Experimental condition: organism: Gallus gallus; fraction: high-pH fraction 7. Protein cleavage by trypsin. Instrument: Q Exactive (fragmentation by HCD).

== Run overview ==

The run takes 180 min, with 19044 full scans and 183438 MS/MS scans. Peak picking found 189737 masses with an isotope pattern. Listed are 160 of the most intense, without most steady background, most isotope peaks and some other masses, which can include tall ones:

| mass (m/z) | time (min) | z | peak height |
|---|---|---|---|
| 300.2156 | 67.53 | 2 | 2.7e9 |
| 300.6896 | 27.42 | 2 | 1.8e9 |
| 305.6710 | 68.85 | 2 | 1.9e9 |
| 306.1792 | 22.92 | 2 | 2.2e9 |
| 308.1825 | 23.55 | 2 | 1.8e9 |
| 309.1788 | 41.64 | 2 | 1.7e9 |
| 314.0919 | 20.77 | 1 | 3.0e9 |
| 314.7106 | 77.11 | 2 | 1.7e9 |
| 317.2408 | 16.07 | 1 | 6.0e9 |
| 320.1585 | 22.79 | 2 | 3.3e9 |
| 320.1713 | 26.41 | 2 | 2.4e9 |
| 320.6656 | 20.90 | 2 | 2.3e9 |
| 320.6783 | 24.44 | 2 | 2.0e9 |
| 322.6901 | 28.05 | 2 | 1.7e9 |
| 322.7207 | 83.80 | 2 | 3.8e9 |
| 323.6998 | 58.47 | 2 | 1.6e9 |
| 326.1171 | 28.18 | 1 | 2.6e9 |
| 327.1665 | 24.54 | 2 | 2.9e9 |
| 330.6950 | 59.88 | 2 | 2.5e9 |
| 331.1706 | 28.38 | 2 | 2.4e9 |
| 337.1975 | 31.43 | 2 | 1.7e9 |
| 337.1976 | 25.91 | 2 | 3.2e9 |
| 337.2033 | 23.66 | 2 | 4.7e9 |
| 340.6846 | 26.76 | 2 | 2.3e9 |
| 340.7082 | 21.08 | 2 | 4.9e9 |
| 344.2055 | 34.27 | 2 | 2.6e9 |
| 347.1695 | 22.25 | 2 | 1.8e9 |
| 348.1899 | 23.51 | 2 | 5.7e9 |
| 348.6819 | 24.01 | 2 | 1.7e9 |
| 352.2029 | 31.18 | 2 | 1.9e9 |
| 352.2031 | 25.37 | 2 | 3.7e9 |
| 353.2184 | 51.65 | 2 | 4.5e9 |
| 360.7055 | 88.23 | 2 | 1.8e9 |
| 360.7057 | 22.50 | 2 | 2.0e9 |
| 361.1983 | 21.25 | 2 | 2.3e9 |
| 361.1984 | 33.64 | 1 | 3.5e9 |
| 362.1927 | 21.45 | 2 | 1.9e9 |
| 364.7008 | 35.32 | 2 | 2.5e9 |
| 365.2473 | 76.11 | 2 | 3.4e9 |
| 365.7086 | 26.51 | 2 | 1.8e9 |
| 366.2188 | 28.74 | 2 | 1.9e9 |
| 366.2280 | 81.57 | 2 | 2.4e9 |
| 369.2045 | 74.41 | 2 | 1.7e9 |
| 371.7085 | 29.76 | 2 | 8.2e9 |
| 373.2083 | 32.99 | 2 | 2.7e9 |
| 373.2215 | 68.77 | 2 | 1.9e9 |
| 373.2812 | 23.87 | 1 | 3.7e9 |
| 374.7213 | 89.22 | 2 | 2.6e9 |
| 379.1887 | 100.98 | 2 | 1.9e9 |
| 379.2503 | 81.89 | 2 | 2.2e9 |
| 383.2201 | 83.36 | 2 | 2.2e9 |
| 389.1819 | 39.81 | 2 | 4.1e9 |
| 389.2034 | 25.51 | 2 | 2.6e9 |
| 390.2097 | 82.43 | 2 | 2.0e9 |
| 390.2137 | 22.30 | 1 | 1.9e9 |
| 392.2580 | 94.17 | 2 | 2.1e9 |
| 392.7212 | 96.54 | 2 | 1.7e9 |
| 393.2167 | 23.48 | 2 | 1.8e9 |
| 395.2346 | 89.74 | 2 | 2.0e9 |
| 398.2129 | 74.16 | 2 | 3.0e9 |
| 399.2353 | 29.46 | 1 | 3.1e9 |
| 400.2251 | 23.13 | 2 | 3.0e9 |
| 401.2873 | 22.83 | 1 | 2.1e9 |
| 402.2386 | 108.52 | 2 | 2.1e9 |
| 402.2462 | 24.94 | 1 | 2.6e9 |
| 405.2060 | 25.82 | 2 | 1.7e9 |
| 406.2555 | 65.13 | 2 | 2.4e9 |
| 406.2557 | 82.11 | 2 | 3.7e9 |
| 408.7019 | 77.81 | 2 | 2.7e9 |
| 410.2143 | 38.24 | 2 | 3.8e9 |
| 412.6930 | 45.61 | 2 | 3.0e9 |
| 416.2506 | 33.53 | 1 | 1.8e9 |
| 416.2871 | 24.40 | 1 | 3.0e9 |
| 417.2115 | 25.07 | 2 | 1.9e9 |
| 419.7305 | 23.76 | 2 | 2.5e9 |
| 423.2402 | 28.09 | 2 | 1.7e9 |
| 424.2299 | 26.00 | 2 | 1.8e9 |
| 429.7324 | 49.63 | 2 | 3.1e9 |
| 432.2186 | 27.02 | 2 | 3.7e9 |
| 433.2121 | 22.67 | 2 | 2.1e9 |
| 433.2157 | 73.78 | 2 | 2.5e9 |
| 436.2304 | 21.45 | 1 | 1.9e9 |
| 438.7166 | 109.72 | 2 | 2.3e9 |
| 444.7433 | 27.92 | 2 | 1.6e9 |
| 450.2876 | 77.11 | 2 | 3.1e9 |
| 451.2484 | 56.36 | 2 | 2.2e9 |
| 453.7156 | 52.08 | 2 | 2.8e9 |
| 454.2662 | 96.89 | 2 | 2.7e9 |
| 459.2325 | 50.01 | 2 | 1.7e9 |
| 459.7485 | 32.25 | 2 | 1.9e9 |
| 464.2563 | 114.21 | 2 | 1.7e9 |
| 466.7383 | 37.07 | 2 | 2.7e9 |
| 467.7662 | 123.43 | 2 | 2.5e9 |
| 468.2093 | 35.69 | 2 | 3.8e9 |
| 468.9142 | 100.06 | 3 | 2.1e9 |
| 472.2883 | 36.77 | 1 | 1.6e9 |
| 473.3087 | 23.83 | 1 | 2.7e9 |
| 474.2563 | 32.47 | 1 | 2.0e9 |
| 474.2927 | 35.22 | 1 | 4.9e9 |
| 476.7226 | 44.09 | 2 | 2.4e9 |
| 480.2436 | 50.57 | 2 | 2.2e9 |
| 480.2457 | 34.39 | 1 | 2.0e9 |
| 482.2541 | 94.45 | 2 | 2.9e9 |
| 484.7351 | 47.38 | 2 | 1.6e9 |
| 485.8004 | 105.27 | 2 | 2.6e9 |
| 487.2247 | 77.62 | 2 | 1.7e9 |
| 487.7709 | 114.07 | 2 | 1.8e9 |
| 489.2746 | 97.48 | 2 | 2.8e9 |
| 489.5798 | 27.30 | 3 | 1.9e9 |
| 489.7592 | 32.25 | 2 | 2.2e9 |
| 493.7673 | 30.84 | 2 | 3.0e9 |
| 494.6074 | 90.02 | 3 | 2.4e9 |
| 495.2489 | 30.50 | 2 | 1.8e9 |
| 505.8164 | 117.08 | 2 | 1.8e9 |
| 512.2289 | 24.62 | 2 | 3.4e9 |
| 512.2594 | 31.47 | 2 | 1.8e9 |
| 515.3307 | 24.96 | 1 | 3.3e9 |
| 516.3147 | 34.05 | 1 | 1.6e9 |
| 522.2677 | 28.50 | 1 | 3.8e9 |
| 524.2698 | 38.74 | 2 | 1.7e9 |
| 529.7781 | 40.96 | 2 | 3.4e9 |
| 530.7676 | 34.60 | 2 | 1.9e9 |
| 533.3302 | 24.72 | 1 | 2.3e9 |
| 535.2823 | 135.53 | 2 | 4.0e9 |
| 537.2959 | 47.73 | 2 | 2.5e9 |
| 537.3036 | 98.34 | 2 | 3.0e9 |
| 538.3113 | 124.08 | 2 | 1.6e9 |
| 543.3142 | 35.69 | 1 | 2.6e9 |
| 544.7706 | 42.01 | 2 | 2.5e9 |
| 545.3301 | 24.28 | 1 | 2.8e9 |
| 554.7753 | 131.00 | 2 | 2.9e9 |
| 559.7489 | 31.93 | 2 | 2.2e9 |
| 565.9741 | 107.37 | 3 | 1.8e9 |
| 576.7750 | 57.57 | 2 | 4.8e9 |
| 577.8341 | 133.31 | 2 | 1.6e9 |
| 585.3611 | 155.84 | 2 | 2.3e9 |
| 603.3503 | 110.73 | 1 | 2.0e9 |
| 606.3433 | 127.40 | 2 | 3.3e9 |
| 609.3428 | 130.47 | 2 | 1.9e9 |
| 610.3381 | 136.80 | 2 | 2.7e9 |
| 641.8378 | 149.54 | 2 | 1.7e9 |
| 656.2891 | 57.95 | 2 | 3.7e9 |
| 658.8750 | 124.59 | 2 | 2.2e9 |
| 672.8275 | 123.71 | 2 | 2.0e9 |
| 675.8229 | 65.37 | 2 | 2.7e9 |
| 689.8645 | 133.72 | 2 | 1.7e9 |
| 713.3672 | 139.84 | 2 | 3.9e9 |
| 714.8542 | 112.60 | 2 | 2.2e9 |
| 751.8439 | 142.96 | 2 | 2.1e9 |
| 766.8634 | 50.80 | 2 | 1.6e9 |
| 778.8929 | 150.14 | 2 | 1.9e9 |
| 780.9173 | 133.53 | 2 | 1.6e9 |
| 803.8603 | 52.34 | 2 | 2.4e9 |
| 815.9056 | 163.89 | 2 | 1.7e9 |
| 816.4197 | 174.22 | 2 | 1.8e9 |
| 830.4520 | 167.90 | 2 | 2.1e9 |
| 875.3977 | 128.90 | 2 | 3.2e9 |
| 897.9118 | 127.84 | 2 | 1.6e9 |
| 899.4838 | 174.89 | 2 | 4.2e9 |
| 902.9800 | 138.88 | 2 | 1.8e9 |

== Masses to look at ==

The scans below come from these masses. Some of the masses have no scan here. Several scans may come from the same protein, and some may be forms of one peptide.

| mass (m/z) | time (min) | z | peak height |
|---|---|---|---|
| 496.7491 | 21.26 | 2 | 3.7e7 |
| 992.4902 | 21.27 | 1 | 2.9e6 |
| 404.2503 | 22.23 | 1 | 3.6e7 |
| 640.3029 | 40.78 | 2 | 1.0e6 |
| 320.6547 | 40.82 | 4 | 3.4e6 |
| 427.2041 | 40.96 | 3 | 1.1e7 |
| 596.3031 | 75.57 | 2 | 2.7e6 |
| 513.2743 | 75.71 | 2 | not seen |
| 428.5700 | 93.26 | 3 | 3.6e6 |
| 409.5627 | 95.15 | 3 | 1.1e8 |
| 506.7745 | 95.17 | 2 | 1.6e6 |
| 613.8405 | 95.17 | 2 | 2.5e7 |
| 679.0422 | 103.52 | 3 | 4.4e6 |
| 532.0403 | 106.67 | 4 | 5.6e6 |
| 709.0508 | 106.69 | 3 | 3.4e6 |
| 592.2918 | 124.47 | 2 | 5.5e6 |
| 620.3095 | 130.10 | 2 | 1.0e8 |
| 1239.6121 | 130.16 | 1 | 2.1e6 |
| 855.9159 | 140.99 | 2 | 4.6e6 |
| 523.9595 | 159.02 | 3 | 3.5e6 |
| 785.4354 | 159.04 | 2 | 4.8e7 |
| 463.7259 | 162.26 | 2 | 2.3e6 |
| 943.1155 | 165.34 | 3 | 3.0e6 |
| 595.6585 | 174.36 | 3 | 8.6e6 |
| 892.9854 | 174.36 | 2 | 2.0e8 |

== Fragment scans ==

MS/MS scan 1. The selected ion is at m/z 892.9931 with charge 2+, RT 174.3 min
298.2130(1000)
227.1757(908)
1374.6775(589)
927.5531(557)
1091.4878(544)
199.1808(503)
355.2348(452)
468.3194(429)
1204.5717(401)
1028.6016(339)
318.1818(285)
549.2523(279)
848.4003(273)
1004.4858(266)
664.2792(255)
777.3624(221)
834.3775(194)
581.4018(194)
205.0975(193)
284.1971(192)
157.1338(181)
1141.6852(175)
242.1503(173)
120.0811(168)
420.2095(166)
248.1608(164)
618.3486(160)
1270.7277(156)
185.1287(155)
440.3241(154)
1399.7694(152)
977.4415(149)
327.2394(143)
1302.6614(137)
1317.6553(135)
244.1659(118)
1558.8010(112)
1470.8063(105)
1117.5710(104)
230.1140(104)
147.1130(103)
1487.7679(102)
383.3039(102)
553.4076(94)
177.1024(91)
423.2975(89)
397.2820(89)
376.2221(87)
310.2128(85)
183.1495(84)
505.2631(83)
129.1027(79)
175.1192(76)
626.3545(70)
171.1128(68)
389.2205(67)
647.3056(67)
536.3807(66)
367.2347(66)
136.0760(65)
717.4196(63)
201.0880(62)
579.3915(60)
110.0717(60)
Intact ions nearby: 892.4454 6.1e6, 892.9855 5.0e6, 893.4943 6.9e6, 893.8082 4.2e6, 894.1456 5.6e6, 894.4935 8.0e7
Likeliest peptide: ILAIGLINEALDEGDTK
Assignment confidence: fairly confident
Interpreted peaks:
129.1027	y1-H2O
147.1130	y1
157.1338	internal LA-CO
171.1128	internal IG
185.1287	internal LA
199.1808	a2
201.0880	internal EA
227.1757	b2
242.1503	internal AIG
248.1608	y2
284.1971	internal IGL
298.2130	b3
355.2348	internal LAIG
397.2820	internal IGLI
420.2095	y4
440.3241	a5
468.3194	b5
549.2523	y5
553.4076	a6
581.4018	b6
664.2792	y6
777.3624	y7
848.4003	y8
977.4415	y9
1091.4878	y10
1204.5717	y11
1317.6553	y12
1374.6775	y13
1487.7679	y14
1558.8010	y15

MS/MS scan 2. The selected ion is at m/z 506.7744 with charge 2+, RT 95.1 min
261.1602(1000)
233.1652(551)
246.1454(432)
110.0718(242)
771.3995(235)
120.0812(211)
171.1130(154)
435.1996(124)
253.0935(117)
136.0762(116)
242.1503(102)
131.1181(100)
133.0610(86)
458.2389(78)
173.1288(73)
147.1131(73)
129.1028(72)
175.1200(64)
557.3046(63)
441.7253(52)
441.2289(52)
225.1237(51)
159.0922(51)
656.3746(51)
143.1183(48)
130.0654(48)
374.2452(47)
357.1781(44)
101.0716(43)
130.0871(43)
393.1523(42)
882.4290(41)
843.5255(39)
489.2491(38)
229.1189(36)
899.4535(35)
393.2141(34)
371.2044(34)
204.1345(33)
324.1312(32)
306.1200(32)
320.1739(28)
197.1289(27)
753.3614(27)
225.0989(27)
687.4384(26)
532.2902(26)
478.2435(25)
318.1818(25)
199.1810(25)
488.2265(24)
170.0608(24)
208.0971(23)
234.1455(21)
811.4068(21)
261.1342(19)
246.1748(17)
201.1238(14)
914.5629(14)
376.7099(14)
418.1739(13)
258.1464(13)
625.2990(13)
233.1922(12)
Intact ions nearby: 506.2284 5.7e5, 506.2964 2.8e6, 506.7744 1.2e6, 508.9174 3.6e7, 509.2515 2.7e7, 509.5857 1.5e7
Likeliest peptide: LQDVVSHSK
Assignment confidence: confident
Interpreted peaks:
101.0716	imm(Q)
110.0718	imm(H)
129.1028	y1-H2O
130.0871	y1-NH3
147.1131	y1
225.1237	b2-NH3
234.1455	y2
242.1503	b2
320.1739	y6-NH3++
357.1781	b3
371.2044	y3
441.2289	y8-H2O++
458.2389	y4
557.3046	y5
656.3746	y6
771.3995	y7
882.4290	y8-NH3
899.4535	y8

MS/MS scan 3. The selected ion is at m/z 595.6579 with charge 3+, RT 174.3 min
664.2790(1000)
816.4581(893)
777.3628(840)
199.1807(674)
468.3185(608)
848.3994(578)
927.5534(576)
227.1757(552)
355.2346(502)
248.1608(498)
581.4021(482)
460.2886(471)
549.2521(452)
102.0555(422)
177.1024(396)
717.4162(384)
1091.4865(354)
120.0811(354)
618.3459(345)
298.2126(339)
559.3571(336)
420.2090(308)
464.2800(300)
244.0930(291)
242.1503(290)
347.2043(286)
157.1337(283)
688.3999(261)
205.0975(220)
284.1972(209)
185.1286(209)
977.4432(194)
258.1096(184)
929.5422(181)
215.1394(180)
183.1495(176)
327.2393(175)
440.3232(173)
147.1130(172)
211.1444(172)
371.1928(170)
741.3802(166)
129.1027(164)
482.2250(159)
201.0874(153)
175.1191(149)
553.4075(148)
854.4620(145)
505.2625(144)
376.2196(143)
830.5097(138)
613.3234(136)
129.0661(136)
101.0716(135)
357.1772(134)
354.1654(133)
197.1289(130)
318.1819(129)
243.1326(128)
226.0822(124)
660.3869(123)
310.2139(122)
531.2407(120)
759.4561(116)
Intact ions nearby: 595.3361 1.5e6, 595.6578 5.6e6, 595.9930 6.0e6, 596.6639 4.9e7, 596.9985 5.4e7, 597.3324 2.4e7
The same neutral mass as scan 1, at another charge and at about the same time. Recurring here: scan 1's y2, y4, y5, y6, y7, y8, y9 and y10.
Likeliest peptide: ILAIGLINEALDEGDTK
Assignment confidence: confident
Interpreted peaks:
102.0555	imm(E)
129.1027	y1-H2O
147.1130	y1
199.1807	a2
227.1757	b2
242.1503	internal AIG
248.1608	y2
284.1972	internal IGL
298.2126	b3
355.2346	internal LAIG
357.1772	internal INE
420.2090	y4
440.3232	a5
468.3185	b5
531.2407	y5-H2O
549.2521	y5
553.4075	a6
581.4021	b6
664.2790	y6
777.3628	y7
848.3994	y8
977.4432	y9
1091.4865	y10

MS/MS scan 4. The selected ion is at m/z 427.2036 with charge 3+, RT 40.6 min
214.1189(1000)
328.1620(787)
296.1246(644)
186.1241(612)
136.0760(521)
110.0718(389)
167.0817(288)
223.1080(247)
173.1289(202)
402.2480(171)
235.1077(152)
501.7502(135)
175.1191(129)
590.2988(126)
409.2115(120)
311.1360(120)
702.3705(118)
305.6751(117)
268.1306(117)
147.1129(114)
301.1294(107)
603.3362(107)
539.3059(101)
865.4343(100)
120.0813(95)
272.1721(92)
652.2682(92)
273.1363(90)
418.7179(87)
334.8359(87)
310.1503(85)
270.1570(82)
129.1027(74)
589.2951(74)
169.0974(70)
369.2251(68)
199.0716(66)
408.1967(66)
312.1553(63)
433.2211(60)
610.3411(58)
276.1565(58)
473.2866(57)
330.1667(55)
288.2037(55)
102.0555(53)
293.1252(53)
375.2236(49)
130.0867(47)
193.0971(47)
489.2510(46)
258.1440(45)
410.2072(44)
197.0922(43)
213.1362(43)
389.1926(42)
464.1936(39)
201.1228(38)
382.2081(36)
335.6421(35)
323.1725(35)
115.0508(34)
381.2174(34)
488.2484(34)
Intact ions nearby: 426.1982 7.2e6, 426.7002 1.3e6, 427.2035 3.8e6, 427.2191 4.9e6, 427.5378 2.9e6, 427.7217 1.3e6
Likeliest peptide: GGYHYYHNLR
Assignment confidence: confident
Interpreted peaks:
110.0718	imm(H)
115.0508	b2
136.0760	imm(Y)
175.1191	y1
270.1570	y4++
288.2037	y2
334.8359	y7+++
389.1926	y8+++
402.2480	y3
408.1967	y9+++
433.2211	y6++
464.1936	internal YHY
501.7502	y7++
539.3059	y4
702.3705	y5
865.4343	y6

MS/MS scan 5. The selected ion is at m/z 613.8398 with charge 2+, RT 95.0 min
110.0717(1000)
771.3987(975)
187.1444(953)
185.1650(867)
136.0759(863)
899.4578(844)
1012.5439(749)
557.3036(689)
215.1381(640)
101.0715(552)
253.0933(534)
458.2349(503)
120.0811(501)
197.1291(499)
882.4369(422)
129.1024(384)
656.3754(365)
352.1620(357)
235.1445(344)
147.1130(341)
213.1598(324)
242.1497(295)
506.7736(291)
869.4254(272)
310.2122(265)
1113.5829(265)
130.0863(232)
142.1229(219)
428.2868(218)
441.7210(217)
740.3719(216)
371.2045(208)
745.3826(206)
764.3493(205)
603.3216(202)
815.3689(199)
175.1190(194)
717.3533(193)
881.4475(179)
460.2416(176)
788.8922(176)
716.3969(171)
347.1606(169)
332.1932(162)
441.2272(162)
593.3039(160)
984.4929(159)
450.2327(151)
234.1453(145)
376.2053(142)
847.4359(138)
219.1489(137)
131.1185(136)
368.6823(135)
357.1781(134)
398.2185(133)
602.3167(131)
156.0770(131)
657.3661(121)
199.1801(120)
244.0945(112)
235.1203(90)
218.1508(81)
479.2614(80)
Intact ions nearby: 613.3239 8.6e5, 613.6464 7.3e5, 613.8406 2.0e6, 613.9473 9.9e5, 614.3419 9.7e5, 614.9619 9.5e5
Relative to scan 2, this peptide measures about 214.13 Da heavier. The two peak together, so the shorter may have broken off the longer in the ion source. The peaks in common include that scan's y1, y2, y3, y4, y5, y6, y7 and y8.
Likeliest peptide: ITLQDVVSHSK
Assignment confidence: confident
Interpreted peaks:
101.0715	imm(Q)
110.0717	imm(H)
129.1024	y1-H2O
130.0863	y1-NH3
147.1130	y1
187.1444	a2
197.1291	b2-H2O
215.1381	b2
234.1453	y2
242.1497	internal LQ
244.0945	internal QD
310.2122	b3-H2O
357.1781	internal LQD
371.2045	y3
441.2272	y8-H2O++
441.7210	y8-NH3++
450.2327	y8++
458.2349	y4
506.7736	y9++
557.3036	y5
656.3754	y6
771.3987	y7
881.4475	y8-H2O
882.4369	y8-NH3
899.4578	y8
1012.5439	y9
1113.5829	y10

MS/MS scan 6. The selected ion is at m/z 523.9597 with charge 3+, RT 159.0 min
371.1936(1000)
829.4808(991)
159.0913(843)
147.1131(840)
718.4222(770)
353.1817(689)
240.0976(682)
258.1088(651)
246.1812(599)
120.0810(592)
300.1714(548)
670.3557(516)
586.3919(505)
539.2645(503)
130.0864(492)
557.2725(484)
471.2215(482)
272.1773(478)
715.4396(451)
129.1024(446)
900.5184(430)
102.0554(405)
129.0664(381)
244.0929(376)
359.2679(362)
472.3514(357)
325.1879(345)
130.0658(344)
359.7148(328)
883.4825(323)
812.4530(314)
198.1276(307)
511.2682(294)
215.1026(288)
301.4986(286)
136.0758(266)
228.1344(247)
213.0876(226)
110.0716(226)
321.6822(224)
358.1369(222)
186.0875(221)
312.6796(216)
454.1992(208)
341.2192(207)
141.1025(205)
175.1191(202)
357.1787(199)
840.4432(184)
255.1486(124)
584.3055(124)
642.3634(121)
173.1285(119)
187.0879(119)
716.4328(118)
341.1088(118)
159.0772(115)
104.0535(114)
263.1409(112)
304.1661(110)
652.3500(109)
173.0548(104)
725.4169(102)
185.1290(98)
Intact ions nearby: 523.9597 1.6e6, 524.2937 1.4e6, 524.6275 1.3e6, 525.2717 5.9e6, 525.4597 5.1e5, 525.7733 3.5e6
Likeliest peptide: EQLWLANENLIVK
Assignment confidence: confident
Interpreted peaks:
102.0554	a1
129.1024	y1-H2O
130.0864	y1-NH3
147.1131	y1
159.0913	imm(W)
185.1290	internal LA
186.0875	internal AN
228.1344	internal NL
240.0976	b2-H2O
244.0929	internal NE
246.1812	y2
258.1088	b2
272.1773	internal LW-CO
300.1714	internal LW
341.2192	internal NLI
353.1817	b3-H2O
357.1787	internal ENL
358.1369	internal NEN
359.2679	y3
371.1936	b3
471.2215	internal NENL
472.3514	y4
539.2645	b4-H2O
557.2725	b4
586.3919	y5
642.3634	a5
652.3500	b5-H2O
670.3557	b5
715.4396	y6
812.4530	y7-NH3
829.4808	y7
883.4825	y8-NH3
900.5184	y8

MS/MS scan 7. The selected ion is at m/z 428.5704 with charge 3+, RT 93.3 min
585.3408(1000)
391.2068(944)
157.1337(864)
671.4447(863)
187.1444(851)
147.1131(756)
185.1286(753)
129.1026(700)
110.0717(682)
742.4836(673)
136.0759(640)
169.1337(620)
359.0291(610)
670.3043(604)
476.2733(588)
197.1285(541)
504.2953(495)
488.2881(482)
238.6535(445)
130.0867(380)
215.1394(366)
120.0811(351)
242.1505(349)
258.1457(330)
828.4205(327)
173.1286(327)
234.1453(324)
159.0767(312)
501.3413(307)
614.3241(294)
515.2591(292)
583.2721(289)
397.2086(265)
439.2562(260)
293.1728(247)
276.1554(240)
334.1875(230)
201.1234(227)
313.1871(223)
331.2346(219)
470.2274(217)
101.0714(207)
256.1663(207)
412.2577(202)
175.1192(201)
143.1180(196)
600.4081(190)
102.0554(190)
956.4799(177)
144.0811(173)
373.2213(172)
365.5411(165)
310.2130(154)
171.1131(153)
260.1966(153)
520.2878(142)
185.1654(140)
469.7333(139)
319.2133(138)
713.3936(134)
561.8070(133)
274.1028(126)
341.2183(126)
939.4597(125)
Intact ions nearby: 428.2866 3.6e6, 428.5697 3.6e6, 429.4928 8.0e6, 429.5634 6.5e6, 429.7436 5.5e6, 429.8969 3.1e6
Against scan 5, the neutral mass is about 57.02 Da heavier. Recurring here: that scan's b2, y1 and y2. Shifted by that mass: that scan's y4 to 515.2591, y5 to 614.3241, y6 to 713.3936, y7 to 828.4205, y8 to 956.4799.
Likeliest peptide: ITLQDVVSH[Carbamidomethyl]SK
Assignment confidence: leaning
Interpreted peaks:
101.0714	imm(Q)
110.0717	imm(H)
129.1026	y1-H2O
130.0867	y1-NH3
147.1131	y1
187.1444	a2
197.1285	b2-H2O
215.1394	b2
234.1453	y2
310.2130	b3-H2O
439.2562	b4-NH3
470.2274	y8-NH3++
515.2591	y4
614.3241	y5
713.3936	y6
828.4205	y7
939.4597	y8-NH3
956.4799	y8

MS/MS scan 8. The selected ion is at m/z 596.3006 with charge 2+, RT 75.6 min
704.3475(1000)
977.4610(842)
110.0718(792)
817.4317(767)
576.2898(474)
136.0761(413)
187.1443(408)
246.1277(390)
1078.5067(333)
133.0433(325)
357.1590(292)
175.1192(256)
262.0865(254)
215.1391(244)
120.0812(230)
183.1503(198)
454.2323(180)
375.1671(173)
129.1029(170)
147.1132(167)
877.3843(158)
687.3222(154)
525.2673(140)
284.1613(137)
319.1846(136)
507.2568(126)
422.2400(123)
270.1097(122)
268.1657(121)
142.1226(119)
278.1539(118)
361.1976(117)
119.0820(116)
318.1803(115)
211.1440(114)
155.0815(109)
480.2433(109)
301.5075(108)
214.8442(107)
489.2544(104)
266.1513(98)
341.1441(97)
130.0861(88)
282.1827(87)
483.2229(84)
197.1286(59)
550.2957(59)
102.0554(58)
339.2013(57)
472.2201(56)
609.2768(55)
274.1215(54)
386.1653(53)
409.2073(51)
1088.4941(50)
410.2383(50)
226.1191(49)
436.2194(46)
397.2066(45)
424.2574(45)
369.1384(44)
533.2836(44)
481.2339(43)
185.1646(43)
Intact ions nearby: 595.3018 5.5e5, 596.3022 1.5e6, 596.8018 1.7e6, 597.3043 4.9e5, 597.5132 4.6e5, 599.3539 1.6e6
Likeliest peptide: ITC[Carbamidomethyl]IQSQWR
Assignment confidence: confident
Interpreted peaks:
133.0433	imm(C(cam))
175.1192	y1
187.1443	a2
197.1286	b2-H2O
215.1391	b2
246.1277	internal C[Carbamidomethyl]I-CO
262.0865	internal TC[Carbamidomethyl]
274.1215	internal C[Carbamidomethyl]I
357.1590	b3-H2O
361.1976	y2
375.1671	b3
489.2544	y3
576.2898	y4
687.3222	y5-NH3
704.3475	y5
817.4317	y6
977.4610	y7
1078.5067	y8

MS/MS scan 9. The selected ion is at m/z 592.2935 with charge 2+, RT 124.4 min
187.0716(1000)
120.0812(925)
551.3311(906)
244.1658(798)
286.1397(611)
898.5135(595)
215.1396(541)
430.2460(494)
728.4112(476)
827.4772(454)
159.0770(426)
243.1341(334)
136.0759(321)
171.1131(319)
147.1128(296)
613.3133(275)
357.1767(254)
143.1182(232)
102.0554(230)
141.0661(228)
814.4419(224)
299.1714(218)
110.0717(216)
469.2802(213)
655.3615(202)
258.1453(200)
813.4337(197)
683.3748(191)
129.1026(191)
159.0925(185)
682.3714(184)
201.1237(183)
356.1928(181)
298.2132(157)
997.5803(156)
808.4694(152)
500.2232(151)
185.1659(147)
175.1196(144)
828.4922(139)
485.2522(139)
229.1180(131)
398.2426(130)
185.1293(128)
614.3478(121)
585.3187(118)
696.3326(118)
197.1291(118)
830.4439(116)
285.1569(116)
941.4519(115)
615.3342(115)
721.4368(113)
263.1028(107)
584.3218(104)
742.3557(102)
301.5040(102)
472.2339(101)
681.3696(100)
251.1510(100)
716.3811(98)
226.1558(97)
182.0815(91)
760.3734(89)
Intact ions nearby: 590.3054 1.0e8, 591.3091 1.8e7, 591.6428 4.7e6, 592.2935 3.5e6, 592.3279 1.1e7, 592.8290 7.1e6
Likeliest peptide: no reliable match

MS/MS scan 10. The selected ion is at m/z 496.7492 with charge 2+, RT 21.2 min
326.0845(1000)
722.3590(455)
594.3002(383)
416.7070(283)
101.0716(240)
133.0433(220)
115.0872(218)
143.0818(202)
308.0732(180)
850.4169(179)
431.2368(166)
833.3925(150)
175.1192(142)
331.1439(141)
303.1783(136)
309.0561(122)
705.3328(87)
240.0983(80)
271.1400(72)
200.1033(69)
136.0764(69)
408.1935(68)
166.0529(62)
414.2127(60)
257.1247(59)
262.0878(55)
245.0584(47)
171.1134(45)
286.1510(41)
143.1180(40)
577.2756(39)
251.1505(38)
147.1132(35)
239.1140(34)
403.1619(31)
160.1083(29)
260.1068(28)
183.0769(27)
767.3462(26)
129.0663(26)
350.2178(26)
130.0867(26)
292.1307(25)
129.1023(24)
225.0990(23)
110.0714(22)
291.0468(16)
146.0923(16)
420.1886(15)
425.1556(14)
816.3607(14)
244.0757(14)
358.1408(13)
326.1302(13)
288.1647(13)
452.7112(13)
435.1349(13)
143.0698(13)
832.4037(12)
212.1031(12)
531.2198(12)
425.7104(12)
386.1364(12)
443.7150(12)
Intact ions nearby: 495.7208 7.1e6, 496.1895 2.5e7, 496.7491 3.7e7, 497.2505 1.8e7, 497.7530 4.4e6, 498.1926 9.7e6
Likeliest peptide: AAQQYQQR
Assignment confidence: confident
Interpreted peaks:
101.0716	imm(Q)
115.0872	a2
136.0764	imm(Y)
143.0818	b2
175.1192	y1
200.1033	internal AQ
257.1247	internal QQ
271.1400	b3
286.1510	y2-NH3
292.1307	internal QY
303.1783	y2
414.2127	y3-NH3
420.1886	internal QQY
425.7104	y6++
431.2368	y3
577.2756	y4-NH3
594.3002	y4
705.3328	y5-NH3
722.3590	y5
833.3925	y6-NH3
850.4169	y6

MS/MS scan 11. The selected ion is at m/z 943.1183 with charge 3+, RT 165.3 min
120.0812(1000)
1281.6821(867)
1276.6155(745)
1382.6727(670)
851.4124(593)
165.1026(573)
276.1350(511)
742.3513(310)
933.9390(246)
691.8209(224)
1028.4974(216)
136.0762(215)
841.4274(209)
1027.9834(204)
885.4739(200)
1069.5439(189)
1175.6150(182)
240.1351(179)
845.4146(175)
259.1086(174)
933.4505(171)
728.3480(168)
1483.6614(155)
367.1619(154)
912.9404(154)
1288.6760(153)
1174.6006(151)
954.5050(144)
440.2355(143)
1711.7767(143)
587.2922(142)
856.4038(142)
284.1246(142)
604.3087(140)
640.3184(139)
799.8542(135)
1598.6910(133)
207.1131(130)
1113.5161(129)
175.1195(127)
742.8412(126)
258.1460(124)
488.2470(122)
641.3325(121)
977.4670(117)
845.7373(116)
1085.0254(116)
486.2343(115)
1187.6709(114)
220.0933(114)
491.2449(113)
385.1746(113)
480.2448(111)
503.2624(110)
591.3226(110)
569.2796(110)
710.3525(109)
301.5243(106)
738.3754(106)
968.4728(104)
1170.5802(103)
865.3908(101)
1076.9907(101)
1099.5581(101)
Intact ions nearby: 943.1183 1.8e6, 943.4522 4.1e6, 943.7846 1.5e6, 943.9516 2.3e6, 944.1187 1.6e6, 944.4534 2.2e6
Likeliest peptide: FQPGETLTEILDTPATSEQEAEHQR
Assignment confidence: confident
Interpreted peaks:
120.0812	imm(F)
175.1195	y1
259.1086	b2-NH3
276.1350	b2
284.1246	internal PGE
385.1746	internal PGET
440.2355	y3
569.2796	y4
640.3184	y5
691.8209	y12++
742.3513	y13++
799.8542	y14++
851.4124	y23+++
856.4038	y15++
912.9404	y16++
968.4728	y17-H2O++
977.4670	y17++
1027.9834	y18++
1276.6155	y23++
1483.6614	y13
1598.6910	y14
1711.7767	y15

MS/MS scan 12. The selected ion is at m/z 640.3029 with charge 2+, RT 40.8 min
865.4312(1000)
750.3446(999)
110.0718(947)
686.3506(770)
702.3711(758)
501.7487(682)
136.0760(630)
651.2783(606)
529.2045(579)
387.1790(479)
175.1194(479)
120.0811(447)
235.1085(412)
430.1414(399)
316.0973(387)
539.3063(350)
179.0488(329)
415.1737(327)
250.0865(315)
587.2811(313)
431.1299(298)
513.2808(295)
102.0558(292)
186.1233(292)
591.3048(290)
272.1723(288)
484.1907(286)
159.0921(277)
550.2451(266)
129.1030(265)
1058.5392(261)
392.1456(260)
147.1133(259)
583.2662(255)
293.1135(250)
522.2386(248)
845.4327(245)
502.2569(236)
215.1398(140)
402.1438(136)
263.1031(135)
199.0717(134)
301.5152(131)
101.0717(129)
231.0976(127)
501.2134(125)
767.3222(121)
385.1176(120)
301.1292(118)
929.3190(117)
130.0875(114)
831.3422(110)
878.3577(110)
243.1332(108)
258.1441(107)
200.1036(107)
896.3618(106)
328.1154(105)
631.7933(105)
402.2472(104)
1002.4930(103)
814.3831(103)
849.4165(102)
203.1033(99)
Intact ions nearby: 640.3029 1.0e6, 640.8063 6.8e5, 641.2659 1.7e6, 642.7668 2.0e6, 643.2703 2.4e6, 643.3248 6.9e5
Same neutral mass as scan 4, in a different charge state and at about the same time. The peaks in common include that scan's y1, y3, y4, y5, y6 and y7++.
Likeliest peptide: GGYHYYHNLR
Assignment confidence: confident
Interpreted peaks:
110.0718	imm(H)
136.0760	imm(Y)
175.1194	y1
387.1790	a4
402.2472	y3
415.1737	b4
501.7487	y7++
539.3063	y4
631.7933	precursor-NH3++
702.3711	y5
865.4312	y6
878.3577	b7
1002.4930	y7

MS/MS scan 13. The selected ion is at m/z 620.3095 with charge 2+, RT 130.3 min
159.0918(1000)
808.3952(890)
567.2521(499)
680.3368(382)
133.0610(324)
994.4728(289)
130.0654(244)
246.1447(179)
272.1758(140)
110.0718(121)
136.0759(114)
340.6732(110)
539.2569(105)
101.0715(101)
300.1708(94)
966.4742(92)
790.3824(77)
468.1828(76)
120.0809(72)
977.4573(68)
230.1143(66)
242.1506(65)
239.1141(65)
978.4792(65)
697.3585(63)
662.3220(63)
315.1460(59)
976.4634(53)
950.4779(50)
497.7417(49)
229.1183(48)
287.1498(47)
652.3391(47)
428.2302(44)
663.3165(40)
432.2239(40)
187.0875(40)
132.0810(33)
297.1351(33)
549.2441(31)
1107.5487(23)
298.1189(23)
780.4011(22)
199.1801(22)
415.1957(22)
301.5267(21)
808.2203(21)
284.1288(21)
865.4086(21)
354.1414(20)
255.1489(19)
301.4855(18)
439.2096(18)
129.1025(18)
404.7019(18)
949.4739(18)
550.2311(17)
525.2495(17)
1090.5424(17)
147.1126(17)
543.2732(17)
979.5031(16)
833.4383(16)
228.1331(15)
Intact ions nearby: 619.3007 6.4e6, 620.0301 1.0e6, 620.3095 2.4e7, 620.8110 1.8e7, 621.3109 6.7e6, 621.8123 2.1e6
Likeliest peptide: HTDNVIQWLN
Assignment confidence: confident
Interpreted peaks:
101.0715	imm(Q)
110.0718	imm(H)
133.0610	y1
159.0918	imm(W)
228.1331	y2-H2O
229.1183	y2-NH3
239.1141	b2
242.1506	internal IQ
246.1447	y2
272.1758	internal WL-CO
284.1288	b5++
287.1498	internal QW-CO
300.1708	internal WL
315.1460	internal QW
340.6732	b6++
354.1414	b3
404.7019	b7++
415.1957	y3-NH3
428.2302	internal IQW
432.2239	y3
468.1828	b4
497.7417	b8++
539.2569	a5
549.2441	b5-H2O
550.2311	b5-NH3
567.2521	b5
652.3391	a6
662.3220	b6-H2O
663.3165	b6-NH3
680.3368	b6
780.4011	a7
790.3824	b7-H2O
808.3952	b7
966.4742	a8
976.4634	b8-H2O
977.4573	b8-NH3
994.4728	b8
1090.5424	b9-NH3
1107.5487	b9

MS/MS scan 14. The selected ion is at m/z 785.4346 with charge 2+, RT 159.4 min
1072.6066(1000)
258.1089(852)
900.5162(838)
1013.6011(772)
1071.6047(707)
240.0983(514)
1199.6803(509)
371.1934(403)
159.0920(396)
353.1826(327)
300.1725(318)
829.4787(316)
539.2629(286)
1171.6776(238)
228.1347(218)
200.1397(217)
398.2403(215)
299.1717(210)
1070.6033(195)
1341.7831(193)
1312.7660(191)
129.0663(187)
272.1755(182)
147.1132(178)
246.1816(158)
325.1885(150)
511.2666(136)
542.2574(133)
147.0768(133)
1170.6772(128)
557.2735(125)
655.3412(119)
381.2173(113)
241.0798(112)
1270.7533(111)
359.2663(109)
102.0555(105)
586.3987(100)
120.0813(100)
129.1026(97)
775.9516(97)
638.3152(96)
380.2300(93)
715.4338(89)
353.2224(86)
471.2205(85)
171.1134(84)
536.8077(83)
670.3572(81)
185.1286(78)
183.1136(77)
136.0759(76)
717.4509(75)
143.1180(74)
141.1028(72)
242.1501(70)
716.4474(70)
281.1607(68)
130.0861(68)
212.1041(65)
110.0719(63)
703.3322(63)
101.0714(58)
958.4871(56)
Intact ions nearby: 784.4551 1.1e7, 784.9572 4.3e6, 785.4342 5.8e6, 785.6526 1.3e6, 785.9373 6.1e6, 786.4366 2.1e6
The same neutral mass as scan 6, in a different charge state and at about the same time. The peaks in common include that scan's b5, y1, y2, y3, y5, y6, y7 and y8.
Likeliest peptide: EQLWLANENLIVK
Assignment confidence: confident
Interpreted peaks:
101.0714	imm(Q)
102.0555	a1
129.1026	y1-H2O
130.0861	y1-NH3
147.1132	y1
159.0920	imm(W)
185.1286	internal LA
240.0983	b2-H2O
241.0798	b2-NH3
242.1501	internal QL
246.1816	y2
258.1089	b2
272.1755	internal LW-CO
300.1725	internal LW
353.1826	b3-H2O
359.2663	y3
371.1934	b3
471.2205	internal NENL
539.2629	b4-H2O
557.2735	b4
586.3987	y5
670.3572	b5
715.4338	y6
829.4787	y7
900.5162	y8
1013.6011	y9
1199.6803	y10
1312.7660	y11
Likely interfering peptide: QVAVVPQEPLLFAR, 2+, precursor 783.95. Ions: b2 228.1347, b3 299.1717, b4 398.2403, y6 716.4474, y9 1070.6033

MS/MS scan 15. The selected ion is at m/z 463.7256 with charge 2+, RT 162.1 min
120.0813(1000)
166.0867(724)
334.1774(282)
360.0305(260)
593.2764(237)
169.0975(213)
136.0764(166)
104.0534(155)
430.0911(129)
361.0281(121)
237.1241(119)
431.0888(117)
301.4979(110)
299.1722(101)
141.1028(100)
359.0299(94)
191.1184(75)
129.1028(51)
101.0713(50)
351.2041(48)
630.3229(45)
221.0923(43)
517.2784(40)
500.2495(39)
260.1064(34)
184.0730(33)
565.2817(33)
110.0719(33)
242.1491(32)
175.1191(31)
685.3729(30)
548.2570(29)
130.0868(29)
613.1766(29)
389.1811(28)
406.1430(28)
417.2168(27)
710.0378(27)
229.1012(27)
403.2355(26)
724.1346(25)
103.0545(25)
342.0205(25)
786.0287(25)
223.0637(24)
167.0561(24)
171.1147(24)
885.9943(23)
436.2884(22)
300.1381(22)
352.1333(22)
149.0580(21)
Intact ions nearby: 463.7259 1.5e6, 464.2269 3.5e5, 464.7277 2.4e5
Likeliest peptide: YGIQMPAF
Assignment confidence: fairly confident
Interpreted peaks:
101.0713	imm(Q)
104.0534	imm(M)
120.0813	imm(F)
136.0764	imm(Y)
141.1028	internal PA-CO
166.0867	y1
169.0975	internal PA
171.1147	internal GI
221.0923	b2
229.1012	internal MP
237.1241	y2
242.1491	internal IQ
260.1064	internal QM
299.1722	internal GIQ
300.1381	internal MPA
334.1774	b3
565.2817	a5
593.2764	b5

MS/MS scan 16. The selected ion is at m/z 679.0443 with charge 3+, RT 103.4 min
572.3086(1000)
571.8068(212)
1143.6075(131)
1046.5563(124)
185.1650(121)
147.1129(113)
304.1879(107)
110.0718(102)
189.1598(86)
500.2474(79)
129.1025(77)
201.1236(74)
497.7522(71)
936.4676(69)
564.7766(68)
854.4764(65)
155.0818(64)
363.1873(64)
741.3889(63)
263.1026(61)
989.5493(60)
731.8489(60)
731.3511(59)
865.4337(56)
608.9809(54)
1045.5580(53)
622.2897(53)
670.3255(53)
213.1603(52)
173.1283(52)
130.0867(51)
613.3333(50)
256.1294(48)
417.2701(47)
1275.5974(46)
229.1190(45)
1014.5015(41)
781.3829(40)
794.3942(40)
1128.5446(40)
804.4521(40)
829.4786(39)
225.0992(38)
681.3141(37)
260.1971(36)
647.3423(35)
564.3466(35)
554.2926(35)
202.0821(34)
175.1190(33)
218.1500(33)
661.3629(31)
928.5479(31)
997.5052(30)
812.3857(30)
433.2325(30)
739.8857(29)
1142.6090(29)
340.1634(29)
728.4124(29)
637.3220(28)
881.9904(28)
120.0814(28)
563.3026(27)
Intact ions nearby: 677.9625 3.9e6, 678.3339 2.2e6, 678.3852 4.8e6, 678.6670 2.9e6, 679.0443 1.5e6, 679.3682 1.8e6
Likeliest peptide: SK[Carbamidomethyl]VDQIHEIVTGNPTVIK
Assignment confidence: doubtful
Close rivals: [Carbamidomethyl]-SKVDQIHEIVTGNPTVIK, doubtful
Same sequence; the site is what is uncertain.
Interpreted peaks for the leading candidate:
110.0718	imm(H)
129.1025	y1-H2O
130.0867	y1-NH3
147.1129	y1
256.1294	b2-NH3
260.1971	y2
433.2325	b7++
497.7522	b8++
554.2926	b9++
739.8857	b13++
829.4786	y8
881.9904	y16++
928.5479	y9

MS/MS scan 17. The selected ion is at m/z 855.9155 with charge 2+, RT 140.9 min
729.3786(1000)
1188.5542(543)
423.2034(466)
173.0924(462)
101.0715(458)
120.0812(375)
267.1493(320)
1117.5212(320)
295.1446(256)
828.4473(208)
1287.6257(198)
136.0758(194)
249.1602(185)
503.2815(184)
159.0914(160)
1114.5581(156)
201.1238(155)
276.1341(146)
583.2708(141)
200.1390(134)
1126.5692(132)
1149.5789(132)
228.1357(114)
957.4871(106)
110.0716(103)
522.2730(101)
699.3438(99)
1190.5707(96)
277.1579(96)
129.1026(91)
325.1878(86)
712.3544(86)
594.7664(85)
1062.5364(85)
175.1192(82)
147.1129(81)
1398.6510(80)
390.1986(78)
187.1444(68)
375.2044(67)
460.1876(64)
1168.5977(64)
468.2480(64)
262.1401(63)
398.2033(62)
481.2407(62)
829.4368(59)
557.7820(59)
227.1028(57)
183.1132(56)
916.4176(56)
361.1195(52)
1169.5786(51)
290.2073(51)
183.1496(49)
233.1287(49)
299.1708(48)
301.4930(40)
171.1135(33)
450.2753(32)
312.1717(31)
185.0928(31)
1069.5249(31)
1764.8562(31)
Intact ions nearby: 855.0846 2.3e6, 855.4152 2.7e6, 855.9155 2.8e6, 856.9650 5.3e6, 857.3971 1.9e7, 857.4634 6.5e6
Likeliest peptide: FFQVAC[Carbamidomethyl]EVPELQDK with an M+1 precursor
Assignment confidence: confident
Interpreted peaks:
101.0715	imm(Q)
120.0812	imm(F)
129.1026	y1-H2O
147.1129	y1
171.1135	internal VA
200.1390	internal QV-CO
227.1028	internal PE
228.1357	internal QV
262.1401	y2
267.1493	a2
276.1341	internal FQ
295.1446	b2
299.1708	internal QVA
361.1195	internal AC[Carbamidomethyl]E
375.2044	internal FQV
390.1986	y3
423.2034	b3
460.1876	internal VAC[Carbamidomethyl]E
468.2480	internal PELQ
503.2815	y4
522.2730	b4
583.2708	internal PELQD
699.3438	y12-H2O++
712.3544	y6-NH3
729.3786	y6
828.4473	y7
957.4871	y8
1117.5212	y9
1188.5542	y10
1287.6257	y11
1398.6510	y12-NH3

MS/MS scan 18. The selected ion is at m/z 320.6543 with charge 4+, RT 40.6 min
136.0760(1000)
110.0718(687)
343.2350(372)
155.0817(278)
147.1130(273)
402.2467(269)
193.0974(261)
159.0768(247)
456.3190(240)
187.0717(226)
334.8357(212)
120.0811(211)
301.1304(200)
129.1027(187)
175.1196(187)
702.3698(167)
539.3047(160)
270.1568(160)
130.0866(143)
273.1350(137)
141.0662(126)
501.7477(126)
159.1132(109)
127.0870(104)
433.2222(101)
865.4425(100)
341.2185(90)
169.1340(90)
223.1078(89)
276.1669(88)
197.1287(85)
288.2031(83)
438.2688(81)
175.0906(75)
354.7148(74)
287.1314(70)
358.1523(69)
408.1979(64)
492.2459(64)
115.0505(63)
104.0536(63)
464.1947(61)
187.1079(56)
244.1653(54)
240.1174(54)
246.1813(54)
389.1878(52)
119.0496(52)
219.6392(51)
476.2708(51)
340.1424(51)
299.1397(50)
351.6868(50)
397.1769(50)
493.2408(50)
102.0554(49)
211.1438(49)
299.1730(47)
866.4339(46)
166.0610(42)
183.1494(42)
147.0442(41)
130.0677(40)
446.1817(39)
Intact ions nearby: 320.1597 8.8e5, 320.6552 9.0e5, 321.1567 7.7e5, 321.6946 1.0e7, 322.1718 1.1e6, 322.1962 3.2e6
Same neutral mass as scan 4, at another charge and at about the same time. The peaks in common include that scan's y4++, y5, y6, y6++, y7++, y7+++, y8+++ and y9+++.
Likeliest peptide: GGYHYYHNLR
Assignment confidence: confident
Interpreted peaks:
110.0718	imm(H)
115.0505	b2
136.0760	imm(Y)
175.1196	y1
270.1568	y4++
273.1350	internal YH-CO
288.2031	y2
301.1304	internal YH
334.8357	y7+++
351.6868	y5++
358.1523	internal GYH
389.1878	y8+++
402.2467	y3
408.1979	y9+++
433.2222	y6++
464.1947	internal YHY
493.2408	y7-NH3++
501.7477	y7++
539.3047	y4
702.3698	y5
865.4425	y6

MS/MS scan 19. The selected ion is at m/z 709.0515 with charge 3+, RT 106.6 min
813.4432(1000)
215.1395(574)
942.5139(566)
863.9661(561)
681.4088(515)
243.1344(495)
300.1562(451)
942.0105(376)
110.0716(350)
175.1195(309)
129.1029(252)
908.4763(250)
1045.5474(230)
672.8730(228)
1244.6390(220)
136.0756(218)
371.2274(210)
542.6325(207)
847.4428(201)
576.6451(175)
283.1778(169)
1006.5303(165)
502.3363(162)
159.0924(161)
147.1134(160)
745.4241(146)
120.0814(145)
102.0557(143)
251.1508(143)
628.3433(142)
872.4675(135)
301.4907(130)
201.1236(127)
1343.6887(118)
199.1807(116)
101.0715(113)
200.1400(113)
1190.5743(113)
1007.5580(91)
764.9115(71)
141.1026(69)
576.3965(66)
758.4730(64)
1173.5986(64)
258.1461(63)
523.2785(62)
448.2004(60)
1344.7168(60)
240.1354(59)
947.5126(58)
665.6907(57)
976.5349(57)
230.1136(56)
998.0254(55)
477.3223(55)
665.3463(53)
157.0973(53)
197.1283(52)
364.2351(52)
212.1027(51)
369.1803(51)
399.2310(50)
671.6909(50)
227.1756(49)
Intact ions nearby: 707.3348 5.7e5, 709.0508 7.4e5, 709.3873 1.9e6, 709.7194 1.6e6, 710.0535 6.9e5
Likeliest peptide: LEGVTPK[Carbamidomethyl]VAQHYQDTLLR
Assignment confidence: fairly confident
Interpreted peaks:
101.0715	imm(Q)
102.0557	imm(E)
110.0716	imm(H)
129.1029	internal GV-CO
136.0756	imm(Y)
157.0973	internal GV
175.1195	y1
199.1807	internal LL-CO
201.1236	internal VT
215.1395	a2
227.1756	internal LL
240.1354	internal GVT-H2O
243.1344	b2
258.1461	internal GVT
283.1778	internal PK[Carbamidomethyl]
300.1562	b3
371.2274	a4
399.2310	b4
502.3363	y4
523.2785	y8++
628.3433	y16+++
745.4241	y6
764.9115	y12++
813.4432	y13++
863.9661	y14++
908.4763	y7
942.0105	y16++
942.5139	y16++ 13C
998.0254	y17-NH3++
1006.5303	y17++
1045.5474	y8
1173.5986	y9
1244.6390	y10
1343.6887	y11

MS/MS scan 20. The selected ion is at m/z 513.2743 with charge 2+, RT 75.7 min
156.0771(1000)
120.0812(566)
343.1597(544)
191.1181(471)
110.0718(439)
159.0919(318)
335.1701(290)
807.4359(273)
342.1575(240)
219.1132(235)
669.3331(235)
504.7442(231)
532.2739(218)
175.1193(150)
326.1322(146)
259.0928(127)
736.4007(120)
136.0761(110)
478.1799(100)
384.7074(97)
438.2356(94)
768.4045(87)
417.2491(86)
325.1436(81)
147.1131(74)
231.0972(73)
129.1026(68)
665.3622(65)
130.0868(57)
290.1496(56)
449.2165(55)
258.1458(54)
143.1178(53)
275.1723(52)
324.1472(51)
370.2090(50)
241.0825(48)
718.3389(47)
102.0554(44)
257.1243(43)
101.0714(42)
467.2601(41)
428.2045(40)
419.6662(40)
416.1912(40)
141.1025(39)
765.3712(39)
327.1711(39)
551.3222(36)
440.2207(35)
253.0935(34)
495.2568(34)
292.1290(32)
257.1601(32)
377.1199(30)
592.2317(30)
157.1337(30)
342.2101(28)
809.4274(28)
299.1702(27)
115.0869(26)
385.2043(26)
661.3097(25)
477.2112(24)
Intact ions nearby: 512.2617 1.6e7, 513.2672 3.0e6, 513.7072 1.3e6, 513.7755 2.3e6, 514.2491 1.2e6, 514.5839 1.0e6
Likeliest peptide: AFAANLYQK
Assignment confidence: confident
Interpreted peaks:
101.0714	imm(Q)
120.0812	imm(F)
129.1026	y1-H2O
130.0868	y1-NH3
136.0761	imm(Y)
147.1131	y1
191.1181	a2
219.1132	b2
257.1243	internal AAN
257.1601	y2-H2O
258.1458	y2-NH3
275.1723	y2
290.1496	b3
299.1702	internal ANL
370.2090	internal AANL
438.2356	y3
551.3222	y4
665.3622	y5
736.4007	y6
807.4359	y7

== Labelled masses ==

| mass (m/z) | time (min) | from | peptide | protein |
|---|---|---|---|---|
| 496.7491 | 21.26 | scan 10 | AAQQYQQR | IQGAP1 |
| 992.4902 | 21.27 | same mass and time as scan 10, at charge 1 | AAQQYQQR | IQGAP1 |
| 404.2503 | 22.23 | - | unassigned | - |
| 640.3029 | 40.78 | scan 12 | GGYHYYHNLR | IQGAP1 |
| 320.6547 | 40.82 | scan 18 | GGYHYYHNLR | IQGAP1 |
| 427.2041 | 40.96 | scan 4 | GGYHYYHNLR | IQGAP1 |
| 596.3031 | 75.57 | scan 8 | ITC[Carbamidomethyl]IQSQWR | IQGAP1 |
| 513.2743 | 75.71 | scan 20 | AFAANLYQK | IQGAP1 |
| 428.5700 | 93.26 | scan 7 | ITLQDVVSH[Carbamidomethyl]SK (uncertain) | IQGAP1, if the peptide is right |
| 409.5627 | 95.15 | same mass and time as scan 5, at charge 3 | ITLQDVVSHSK | IQGAP1 |
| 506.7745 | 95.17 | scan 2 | LQDVVSHSK | IQGAP1 |
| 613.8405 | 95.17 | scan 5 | ITLQDVVSHSK | IQGAP1 |
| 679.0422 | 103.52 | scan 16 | SK[Carbamidomethyl]VDQIHEIVTGNPTVIK (only a guess) | IQGAP1, if the peptide is right |
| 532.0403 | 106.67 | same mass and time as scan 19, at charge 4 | LEGVTPK[Carbamidomethyl]VAQHYQDTLLR | IQGAP1 |
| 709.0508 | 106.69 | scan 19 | LEGVTPK[Carbamidomethyl]VAQHYQDTLLR | IQGAP1 |
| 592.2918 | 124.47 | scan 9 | unassigned | - |
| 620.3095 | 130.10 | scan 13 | HTDNVIQWLN | IQGAP1 |
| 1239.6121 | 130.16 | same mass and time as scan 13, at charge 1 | HTDNVIQWLN | IQGAP1 |
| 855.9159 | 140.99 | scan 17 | FFQVAC[Carbamidomethyl]EVPELQDK with an M+1 precursor | IQGAP1 |
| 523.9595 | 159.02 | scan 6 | EQLWLANENLIVK | IQGAP1 |
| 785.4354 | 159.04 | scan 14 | EQLWLANENLIVK | IQGAP1 |
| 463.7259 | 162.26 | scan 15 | YGIQMPAF | IQGAP1 (or a close relative) |
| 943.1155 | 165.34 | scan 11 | FQPGETLTEILDTPATSEQEAEHQR | IQGAP1 |
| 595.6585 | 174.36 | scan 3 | ILAIGLINEALDEGDTK | IQGAP1 |
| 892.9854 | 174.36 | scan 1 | ILAIGLINEALDEGDTK | IQGAP1 |

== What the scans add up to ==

- Scans 1, 2, 3, 4, 5, 6, 8, 10, 11, 12, 13, 14, 15, 17, 18, 19 and 20: 13 peptides of IQ motif containing GTPase activating protein 3 (IQGAP1, A0A8V0WZC4). These scans cover residues 142-151, 222-229, 413-420, 455-463, 571-587, 600-617, 724-733, 771-783, 811-819, 957-967, 1297-1310 and 1430-1454 of its 1689 residues. 1 of the peptides could also come from a close relative. Scans 7 and 16 may belong here too.